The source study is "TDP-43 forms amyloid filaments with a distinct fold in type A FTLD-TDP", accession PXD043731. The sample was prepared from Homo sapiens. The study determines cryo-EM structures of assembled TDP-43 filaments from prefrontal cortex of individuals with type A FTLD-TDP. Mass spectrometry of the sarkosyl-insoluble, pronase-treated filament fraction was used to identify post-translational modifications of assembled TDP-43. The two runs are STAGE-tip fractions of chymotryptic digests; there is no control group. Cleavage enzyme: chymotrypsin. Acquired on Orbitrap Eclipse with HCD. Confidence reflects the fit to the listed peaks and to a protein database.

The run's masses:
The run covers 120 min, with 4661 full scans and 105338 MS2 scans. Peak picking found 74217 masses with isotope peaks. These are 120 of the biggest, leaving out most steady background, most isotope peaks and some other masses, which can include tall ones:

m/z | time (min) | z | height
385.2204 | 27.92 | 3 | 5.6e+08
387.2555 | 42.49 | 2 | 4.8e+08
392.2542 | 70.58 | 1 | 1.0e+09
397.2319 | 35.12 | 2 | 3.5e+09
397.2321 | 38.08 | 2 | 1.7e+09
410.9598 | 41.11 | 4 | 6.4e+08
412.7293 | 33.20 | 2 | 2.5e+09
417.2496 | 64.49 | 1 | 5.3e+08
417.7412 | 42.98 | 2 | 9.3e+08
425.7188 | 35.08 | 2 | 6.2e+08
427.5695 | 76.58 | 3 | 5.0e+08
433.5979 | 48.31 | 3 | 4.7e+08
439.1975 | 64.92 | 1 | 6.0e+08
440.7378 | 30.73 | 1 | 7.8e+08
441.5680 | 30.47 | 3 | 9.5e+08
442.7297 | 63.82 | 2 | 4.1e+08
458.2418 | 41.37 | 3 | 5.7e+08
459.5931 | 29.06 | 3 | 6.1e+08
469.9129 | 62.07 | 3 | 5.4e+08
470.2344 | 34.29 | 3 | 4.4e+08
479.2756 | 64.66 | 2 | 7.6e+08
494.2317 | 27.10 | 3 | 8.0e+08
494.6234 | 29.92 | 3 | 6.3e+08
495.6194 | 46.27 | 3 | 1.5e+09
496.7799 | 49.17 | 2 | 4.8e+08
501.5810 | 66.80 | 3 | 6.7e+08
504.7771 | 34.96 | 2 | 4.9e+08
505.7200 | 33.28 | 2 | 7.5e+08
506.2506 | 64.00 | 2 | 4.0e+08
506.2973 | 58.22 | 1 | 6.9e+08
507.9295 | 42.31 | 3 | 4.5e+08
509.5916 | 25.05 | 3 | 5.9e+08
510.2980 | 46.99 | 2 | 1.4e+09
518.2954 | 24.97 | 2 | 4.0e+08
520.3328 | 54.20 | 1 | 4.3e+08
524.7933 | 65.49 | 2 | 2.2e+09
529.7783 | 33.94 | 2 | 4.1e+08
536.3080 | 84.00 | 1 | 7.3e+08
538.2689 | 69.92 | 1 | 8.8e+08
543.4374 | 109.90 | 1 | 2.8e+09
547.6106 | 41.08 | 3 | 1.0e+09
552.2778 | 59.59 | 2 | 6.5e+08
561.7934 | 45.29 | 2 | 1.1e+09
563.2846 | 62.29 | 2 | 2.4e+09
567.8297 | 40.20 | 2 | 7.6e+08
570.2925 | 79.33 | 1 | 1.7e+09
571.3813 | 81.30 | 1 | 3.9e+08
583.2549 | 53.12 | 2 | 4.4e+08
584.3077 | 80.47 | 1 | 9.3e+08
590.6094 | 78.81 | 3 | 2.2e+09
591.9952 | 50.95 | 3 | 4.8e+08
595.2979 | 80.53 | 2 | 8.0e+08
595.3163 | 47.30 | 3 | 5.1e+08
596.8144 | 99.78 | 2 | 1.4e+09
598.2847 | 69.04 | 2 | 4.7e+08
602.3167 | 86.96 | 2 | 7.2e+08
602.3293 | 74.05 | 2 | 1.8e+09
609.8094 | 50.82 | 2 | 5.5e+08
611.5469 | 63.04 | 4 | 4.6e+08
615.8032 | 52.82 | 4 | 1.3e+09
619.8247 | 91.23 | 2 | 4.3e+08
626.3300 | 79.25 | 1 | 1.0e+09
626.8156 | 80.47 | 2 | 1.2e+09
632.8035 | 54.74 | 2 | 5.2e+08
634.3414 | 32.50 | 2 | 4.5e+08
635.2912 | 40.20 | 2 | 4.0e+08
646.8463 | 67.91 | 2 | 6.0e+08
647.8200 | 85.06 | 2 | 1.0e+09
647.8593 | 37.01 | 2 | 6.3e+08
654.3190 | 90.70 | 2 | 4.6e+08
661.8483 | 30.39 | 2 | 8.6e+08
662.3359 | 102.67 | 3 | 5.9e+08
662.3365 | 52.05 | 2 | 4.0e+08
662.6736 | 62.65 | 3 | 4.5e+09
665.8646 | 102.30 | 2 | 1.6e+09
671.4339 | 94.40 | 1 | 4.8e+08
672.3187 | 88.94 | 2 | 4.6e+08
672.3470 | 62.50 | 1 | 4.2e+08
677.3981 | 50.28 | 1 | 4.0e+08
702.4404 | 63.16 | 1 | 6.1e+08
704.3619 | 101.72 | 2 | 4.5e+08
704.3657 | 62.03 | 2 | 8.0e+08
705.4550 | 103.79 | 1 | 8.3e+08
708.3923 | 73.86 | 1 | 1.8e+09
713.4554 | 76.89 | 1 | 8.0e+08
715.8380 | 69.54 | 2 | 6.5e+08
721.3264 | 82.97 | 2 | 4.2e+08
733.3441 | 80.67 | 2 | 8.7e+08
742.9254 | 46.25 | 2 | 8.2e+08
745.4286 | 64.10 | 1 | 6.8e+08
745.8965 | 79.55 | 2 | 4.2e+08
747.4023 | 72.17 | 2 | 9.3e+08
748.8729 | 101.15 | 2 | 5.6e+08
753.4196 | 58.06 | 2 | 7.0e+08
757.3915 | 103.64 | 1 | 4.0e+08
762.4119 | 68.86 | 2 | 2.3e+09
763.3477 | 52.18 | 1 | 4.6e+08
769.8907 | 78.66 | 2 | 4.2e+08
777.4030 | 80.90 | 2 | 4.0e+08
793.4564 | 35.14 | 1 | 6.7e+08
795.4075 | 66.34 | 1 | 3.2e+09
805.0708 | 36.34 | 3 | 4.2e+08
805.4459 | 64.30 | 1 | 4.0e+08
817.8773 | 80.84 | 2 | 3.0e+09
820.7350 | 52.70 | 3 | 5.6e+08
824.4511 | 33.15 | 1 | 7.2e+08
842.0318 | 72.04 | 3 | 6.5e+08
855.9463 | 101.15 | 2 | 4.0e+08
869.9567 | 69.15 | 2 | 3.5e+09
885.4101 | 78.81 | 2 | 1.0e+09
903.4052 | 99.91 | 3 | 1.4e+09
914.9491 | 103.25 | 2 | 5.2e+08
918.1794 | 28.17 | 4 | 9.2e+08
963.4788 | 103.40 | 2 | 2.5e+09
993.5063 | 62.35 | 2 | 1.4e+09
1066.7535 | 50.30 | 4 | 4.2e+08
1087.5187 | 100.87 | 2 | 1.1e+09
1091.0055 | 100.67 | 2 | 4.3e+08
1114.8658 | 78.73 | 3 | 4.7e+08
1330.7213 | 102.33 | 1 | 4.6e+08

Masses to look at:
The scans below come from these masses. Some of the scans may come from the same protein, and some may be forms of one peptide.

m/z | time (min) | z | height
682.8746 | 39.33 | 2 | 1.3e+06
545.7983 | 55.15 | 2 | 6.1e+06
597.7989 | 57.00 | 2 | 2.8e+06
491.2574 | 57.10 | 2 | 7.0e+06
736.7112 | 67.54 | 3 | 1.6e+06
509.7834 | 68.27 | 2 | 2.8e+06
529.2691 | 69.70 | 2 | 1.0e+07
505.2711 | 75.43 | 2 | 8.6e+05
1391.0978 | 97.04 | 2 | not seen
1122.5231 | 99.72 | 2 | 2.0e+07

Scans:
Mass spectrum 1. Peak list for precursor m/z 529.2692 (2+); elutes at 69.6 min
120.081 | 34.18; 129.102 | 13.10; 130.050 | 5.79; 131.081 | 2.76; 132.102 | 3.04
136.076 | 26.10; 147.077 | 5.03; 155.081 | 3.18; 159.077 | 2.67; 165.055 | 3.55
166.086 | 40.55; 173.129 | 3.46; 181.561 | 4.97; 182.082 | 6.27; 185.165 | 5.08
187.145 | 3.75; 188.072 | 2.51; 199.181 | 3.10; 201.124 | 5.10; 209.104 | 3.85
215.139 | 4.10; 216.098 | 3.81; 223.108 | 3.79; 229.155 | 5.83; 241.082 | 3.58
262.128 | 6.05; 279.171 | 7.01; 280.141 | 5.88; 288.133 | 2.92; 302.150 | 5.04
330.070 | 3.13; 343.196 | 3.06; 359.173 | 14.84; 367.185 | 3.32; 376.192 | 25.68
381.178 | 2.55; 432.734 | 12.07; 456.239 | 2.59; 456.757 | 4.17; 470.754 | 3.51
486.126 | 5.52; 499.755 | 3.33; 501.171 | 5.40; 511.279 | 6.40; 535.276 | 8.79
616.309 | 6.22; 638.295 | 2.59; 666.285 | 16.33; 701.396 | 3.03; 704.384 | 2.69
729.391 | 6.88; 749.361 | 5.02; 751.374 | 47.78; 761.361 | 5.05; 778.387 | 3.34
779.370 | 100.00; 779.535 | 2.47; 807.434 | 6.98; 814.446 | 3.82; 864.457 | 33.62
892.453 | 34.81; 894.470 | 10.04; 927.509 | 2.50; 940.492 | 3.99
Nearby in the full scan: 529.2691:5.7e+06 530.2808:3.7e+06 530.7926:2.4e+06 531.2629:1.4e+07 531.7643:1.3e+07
Ranked matches:
#1 YSGRDSLIF | 99%
Protein: X-ray repair cross-complementing protein 6 (XRCC6, P12956)
Peaks accounted for: 120.081: imm(F), 136.076: imm(Y), 166.086: y1, 173.129: int(SL-CO), 201.124: int(SL), 223.108: a2, 279.171: y2, 381.178: b7-H2O++, 666.285: b6, 751.374: a7, 761.361: b7-H2O, 779.370: b7, 807.434: y7, 864.457: a8, 892.453: b8, 894.470: y8

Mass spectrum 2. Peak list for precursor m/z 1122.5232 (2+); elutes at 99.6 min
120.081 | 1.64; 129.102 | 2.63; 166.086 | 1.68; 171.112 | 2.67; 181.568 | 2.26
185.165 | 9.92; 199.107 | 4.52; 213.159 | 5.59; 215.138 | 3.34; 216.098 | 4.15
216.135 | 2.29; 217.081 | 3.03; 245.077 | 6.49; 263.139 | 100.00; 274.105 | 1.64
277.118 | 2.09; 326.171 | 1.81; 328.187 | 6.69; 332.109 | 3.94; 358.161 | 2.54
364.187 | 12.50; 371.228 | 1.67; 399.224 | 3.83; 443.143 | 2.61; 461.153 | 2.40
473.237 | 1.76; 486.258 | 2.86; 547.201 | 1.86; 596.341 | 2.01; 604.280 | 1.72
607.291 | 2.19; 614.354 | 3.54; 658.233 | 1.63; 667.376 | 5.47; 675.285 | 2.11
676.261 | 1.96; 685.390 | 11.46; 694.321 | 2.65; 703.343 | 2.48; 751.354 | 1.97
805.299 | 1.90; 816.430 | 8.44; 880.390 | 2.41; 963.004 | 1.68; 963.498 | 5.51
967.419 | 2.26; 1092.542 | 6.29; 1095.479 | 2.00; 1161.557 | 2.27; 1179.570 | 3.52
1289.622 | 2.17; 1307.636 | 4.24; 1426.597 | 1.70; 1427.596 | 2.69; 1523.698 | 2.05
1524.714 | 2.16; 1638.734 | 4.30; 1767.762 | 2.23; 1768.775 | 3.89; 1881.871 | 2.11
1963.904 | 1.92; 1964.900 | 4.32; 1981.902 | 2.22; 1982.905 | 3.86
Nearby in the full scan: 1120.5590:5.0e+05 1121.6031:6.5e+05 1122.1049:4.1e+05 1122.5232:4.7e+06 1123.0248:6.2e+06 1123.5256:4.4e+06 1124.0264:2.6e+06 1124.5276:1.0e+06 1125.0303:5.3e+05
Ranked matches:
#1 LVDASKAMFESQSEDELTPF | 99%
Protein: X-ray repair cross-complementing protein 6 (XRCC6, P12956)
Peaks accounted for: 120.081: imm(F), 166.086: y1, 171.112: int(TP-CO), 185.165: a2, 199.107: int(TP), 213.159: b2, 215.138: int(LT), 216.098: int(SQ), 216.135: int(SK), 217.081: int(ES), 245.077: int(ED), 263.139: y2, 274.105: int(DAS), 277.118: int(FE), 328.187: b3, 332.109: int(SED), 358.161: int(DEL), 364.187: y3, 371.228: a4, 399.224: b4, 461.153: int(SEDE), 486.258: b5, 596.341: b6-H2O, 614.354: b6, 667.376: b7-H2O, 685.390: b7, 816.430: b8, 963.498: b9, 1092.542: b10, 1161.557: b11-H2O, 1179.570: b11, 1289.622: b12-H2O, 1307.636: b12, 1523.698: b14, 1524.714: b14 isotope, 1638.734: b15, 1767.762: b16, 1768.775: b16 isotope, 1963.904: b18-H2O, 1964.900: b18-NH3, 1981.902: b18, 1982.905: b18 isotope

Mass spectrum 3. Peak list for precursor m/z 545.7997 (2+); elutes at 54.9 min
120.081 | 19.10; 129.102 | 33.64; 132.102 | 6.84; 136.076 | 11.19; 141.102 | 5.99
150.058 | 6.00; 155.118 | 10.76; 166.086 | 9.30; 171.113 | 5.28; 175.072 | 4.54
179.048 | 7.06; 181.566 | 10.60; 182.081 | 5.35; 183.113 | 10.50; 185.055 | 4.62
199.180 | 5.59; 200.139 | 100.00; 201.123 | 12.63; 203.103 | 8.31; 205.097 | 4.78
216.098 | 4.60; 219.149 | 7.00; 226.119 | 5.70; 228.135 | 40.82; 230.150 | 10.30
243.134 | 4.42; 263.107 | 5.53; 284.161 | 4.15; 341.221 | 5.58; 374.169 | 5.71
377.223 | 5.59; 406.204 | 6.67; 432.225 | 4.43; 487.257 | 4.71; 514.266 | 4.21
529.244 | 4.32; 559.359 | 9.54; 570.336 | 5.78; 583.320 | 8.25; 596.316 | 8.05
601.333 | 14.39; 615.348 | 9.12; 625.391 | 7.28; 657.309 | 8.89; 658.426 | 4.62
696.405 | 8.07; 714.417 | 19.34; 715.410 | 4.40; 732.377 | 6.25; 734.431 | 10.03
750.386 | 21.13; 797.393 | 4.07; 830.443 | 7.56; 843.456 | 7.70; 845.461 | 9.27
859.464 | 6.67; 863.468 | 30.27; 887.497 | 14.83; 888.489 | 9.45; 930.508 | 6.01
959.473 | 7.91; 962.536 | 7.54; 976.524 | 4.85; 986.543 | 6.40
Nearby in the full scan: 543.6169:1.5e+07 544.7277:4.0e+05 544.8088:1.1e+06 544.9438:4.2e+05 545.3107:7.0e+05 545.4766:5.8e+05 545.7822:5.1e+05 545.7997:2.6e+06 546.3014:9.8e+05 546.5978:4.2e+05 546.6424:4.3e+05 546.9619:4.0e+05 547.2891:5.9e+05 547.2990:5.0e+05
Ranked matches:
#1 NILGTNTKVM | 75%
Protein: Signal transducer and activator of transcription 3 (STAT3, P40763), if the peptide is right
Peaks accounted for: 150.058: y1, 200.139: a2, 228.135: b2, 341.221: b3, 374.169: int(GTNT), 377.223: y3, 596.316: b6-NH3, 732.377: y7-H2O, 750.386: y7, 845.461: y8-H2O, 863.468: y8

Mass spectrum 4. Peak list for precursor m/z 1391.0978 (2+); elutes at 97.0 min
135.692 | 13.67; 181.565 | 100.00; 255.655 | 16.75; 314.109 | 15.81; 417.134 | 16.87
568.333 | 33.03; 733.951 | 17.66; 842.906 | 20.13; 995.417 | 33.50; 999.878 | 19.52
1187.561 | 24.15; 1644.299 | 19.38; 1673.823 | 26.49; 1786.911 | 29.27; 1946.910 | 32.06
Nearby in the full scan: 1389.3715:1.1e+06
Ranked matches: unidentified

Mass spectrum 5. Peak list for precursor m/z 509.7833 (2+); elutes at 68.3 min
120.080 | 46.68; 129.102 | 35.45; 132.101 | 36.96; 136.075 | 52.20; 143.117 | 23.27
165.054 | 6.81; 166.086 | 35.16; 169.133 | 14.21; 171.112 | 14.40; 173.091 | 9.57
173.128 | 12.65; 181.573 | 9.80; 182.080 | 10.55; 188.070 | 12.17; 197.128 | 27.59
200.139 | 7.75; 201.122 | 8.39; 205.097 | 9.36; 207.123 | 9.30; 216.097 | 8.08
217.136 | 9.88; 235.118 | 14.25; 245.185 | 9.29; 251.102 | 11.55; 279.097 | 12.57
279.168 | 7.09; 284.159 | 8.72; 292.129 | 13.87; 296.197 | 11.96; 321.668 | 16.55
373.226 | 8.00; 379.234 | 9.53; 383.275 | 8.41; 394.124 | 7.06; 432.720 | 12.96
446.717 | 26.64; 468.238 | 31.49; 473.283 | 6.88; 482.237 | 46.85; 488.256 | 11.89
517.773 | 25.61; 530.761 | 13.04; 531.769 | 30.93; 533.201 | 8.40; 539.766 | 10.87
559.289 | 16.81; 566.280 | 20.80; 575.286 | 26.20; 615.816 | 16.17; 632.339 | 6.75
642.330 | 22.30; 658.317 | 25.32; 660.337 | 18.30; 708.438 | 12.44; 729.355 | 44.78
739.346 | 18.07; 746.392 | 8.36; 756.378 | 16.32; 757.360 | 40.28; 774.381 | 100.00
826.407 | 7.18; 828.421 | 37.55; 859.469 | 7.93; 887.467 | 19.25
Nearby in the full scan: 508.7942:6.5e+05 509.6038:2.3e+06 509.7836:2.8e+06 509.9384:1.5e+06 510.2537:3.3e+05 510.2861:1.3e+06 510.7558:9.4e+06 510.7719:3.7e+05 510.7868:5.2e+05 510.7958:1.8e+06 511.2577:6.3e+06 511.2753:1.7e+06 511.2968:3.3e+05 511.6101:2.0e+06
Ranked matches:
#1 KIMDATNIL | 98%
Protein: Signal transducer and activator of transcription 3 (STAT3, P40763)
Peaks accounted for: 132.101: y1, 245.185: y2, 321.668: b6-H2O++, 373.226: b3, 488.256: b4, 559.289: b5, 632.339: a6, 642.330: b6-H2O, 660.337: b6, 756.378: b7-H2O, 757.360: b7-NH3, 774.381: b7, 859.469: a8, 887.467: b8

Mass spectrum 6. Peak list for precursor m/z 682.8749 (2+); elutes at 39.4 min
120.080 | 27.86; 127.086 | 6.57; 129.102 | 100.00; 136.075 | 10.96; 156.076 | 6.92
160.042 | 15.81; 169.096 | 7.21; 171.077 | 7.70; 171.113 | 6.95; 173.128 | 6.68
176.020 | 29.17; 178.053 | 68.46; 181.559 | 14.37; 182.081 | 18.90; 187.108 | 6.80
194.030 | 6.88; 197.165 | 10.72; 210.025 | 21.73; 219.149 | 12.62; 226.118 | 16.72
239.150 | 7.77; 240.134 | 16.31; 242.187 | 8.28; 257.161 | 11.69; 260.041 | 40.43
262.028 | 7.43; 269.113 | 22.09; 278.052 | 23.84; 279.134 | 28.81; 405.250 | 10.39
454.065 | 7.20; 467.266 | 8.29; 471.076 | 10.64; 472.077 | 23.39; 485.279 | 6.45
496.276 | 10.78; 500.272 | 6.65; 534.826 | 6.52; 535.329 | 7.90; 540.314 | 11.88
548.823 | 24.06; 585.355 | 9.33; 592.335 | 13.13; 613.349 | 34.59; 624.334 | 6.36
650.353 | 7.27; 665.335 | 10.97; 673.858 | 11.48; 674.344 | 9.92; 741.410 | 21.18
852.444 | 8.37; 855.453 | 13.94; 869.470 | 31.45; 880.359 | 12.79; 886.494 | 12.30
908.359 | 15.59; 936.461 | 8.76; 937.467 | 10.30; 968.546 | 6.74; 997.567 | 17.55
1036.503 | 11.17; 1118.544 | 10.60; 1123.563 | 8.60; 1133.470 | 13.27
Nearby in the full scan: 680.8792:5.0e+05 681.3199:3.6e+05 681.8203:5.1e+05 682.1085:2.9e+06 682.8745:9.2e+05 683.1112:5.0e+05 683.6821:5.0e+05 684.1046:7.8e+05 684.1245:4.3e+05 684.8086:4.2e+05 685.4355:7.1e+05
Ranked matches:
#1 KLEELQQKVSY | 99%
Protein: Signal transducer and activator of transcription 3 (STAT3, P40763)
Peaks accounted for: 136.075: imm(Y), 182.081: y1, 242.187: b2, 269.113: y2, 496.276: y4, 500.272: b4, 540.314: b9-NH3++, 548.823: b9++, 592.335: b10++, 613.349: b5, 624.334: y5, 673.858: precursor-H2O++, 741.410: b6, 852.444: b7-NH3, 869.470: b7, 997.567: b8, 1123.563: y9

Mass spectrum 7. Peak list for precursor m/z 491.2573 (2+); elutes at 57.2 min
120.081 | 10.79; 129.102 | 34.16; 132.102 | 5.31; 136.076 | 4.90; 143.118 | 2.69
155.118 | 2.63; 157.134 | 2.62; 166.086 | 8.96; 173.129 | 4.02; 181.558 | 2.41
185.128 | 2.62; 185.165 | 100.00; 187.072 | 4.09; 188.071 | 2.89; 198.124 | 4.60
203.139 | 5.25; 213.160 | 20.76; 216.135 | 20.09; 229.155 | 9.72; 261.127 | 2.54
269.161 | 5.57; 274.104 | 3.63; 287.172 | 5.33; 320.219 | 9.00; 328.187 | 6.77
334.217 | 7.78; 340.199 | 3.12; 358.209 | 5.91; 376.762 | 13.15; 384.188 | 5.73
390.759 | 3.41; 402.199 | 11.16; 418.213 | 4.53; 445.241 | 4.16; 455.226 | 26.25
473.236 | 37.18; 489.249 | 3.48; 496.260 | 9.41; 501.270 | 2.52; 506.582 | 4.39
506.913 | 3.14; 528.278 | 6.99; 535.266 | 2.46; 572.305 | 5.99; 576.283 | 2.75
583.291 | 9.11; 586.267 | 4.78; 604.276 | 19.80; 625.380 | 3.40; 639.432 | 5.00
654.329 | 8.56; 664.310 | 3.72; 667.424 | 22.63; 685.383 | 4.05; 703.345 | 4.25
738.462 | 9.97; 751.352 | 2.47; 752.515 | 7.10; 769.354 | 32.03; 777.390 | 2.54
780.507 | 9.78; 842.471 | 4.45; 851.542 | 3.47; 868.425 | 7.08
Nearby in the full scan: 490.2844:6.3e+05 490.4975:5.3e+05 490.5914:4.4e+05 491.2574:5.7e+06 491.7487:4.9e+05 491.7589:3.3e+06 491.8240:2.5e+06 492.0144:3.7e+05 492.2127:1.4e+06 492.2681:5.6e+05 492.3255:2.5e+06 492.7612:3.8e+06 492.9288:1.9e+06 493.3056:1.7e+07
Against scan 2, the neutral mass is about 1262.53 Da lighter. Recurring here: that scan's b2, b3, b7 and y1.
Ranked matches:
#1 LVDASKAMF | 99%
Protein: X-ray repair cross-complementing protein 6 (XRCC6, P12956)
Peaks accounted for: 120.081: imm(F), 166.086: y1, 185.165: a2, 213.160: b2, 269.161: int(ASK-H2O), 274.104: int(DAS), 287.172: int(ASK), 328.187: b3, 358.209: int(ASKA), 402.199: int(DASK), 418.213: int(SKAM), 496.260: y4, 583.291: y5, 654.329: y6, 685.383: b7, 751.352: y7-H2O, 769.354: y7, 868.425: y8

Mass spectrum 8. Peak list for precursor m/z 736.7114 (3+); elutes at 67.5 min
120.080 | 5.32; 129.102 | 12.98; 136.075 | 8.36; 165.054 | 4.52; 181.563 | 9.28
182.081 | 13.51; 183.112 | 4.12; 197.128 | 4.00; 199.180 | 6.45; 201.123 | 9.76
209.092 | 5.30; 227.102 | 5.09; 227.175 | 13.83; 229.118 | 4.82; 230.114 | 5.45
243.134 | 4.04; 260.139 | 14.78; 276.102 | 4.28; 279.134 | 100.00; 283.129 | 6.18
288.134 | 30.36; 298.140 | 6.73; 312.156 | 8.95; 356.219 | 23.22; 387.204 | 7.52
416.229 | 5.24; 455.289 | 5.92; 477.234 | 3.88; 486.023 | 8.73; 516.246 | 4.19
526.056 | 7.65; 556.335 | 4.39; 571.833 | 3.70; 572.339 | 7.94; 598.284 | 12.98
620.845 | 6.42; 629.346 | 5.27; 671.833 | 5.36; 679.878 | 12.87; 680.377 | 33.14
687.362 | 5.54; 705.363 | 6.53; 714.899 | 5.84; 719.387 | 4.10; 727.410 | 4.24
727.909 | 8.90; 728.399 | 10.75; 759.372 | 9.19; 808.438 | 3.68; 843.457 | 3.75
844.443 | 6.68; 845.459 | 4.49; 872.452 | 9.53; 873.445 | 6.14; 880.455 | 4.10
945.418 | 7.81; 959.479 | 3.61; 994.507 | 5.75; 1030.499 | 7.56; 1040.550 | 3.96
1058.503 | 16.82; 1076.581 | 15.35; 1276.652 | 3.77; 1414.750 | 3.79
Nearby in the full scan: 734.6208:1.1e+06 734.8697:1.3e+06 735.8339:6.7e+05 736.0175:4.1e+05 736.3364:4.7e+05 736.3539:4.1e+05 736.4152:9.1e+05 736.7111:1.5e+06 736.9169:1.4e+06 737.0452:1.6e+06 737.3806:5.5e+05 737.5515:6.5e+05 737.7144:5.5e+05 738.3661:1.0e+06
Ranked matches:
#1 TWVEKDISGKTQIQSVEPY | 99%
Protein: Signal transducer and activator of transcription 3 (STAT3, P40763)
Peaks accounted for: 136.075: imm(Y), 182.081: y1, 260.139: a2, 279.134: y2, 288.134: b2, 387.204: b3, 516.246: b4, 687.362: b12++, 759.372: b6, 872.452: b7, 959.479: b8

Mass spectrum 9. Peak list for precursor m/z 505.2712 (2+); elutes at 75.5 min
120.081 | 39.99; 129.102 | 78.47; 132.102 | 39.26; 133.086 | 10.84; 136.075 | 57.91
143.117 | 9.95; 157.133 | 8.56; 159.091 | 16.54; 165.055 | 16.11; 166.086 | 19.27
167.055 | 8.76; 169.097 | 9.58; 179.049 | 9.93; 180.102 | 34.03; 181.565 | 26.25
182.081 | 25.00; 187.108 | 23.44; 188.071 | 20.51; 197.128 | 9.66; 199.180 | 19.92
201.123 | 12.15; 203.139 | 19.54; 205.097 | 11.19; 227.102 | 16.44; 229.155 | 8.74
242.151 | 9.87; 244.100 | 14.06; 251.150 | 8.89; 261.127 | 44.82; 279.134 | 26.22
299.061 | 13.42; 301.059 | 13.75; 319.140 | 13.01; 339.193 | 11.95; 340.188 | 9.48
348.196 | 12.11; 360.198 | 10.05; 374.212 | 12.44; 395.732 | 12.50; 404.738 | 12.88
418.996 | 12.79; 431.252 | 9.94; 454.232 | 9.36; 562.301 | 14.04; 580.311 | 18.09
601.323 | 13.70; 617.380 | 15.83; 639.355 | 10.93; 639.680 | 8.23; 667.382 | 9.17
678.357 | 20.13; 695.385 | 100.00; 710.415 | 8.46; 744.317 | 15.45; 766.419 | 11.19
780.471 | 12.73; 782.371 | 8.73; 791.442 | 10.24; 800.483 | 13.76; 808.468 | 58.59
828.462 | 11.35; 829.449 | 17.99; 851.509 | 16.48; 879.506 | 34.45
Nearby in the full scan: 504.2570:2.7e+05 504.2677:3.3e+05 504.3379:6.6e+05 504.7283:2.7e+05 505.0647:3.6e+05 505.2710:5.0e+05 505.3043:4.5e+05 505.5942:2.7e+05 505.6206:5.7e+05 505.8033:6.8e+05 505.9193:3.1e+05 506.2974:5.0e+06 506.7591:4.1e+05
Ranked matches:
#1 VKFPELNY | 90%
Protein: Signal transducer and activator of transcription 3 (STAT3, P40763)
Peaks accounted for: 120.081: imm(F), 136.075: imm(Y), 182.081: y1, 601.323: b5, 782.371: y6, 828.462: b7

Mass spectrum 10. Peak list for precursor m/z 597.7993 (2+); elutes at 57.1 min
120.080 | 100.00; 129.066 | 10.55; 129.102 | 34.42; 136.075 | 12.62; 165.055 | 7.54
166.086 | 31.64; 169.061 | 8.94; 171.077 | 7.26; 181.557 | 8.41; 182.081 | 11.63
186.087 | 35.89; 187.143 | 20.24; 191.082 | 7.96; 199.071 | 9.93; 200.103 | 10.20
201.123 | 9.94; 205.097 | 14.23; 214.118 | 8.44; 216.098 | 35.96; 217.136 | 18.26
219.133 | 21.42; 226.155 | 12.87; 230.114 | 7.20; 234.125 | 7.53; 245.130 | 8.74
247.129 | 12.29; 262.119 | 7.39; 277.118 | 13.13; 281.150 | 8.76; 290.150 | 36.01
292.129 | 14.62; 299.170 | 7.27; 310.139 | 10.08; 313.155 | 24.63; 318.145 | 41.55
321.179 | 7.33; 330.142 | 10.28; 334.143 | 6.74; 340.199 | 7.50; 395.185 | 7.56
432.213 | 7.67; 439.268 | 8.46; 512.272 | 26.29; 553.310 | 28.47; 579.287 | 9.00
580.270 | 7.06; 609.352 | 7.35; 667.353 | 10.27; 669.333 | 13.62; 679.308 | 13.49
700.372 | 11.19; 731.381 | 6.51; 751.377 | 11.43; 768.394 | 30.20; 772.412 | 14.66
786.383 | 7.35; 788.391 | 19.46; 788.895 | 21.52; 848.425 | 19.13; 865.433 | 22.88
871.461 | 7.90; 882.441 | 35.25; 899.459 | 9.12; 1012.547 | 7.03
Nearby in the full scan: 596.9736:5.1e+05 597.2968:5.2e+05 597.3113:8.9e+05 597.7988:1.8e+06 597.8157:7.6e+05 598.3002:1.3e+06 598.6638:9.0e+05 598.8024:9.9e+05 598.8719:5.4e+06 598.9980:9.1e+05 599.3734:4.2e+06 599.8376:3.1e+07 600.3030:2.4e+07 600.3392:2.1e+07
Ranked matches:
#1 TNNPKNVNFF | 99%
Protein: Signal transducer and activator of transcription 3 (STAT3, P40763)
Peaks accounted for: 120.080: imm(F), 166.086: y1, 199.071: b2-NH3, 216.098: b2, 313.155: y2, 330.142: b3, 340.199: int(NPK), 439.268: int(PKNV), 553.310: int(PKNVN), 669.333: b6, 700.372: int(PKNVNF), 751.377: b7-NH3, 768.394: b7, 848.425: y7-NH3, 882.441: b8

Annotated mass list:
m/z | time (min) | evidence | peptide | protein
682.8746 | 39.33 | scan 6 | KLEELQQKVSY | STAT3
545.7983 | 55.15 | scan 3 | NILGTNTKVM (uncertain) | STAT3, if the peptide is right
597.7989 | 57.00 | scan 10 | TNNPKNVNFF | STAT3
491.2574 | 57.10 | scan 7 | LVDASKAMF | XRCC6
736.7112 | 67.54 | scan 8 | TWVEKDISGKTQIQSVEPY | STAT3
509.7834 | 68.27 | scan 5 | KIMDATNIL | STAT3
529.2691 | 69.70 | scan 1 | YSGRDSLIF | XRCC6
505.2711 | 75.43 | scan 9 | VKFPELNY | STAT3
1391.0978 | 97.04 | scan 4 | unassigned | -
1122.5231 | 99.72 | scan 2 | LVDASKAMFESQSEDELTPF | XRCC6

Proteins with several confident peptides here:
- Scans 1, 2 and 7: 3 peptides of X-ray repair cross-complementing protein 6 (XRCC6, P12956). These scans cover residues 32-60 of its 609 residues.
- Scans 5, 6, 8, 9 and 10: 5 peptides of Signal transducer and activator of transcription 3 (STAT3, P40763). These scans cover residues 283-293, 353-360, 484-493, 622-640 and 658-666 of its 770 residues. Scan 3 may belong here too.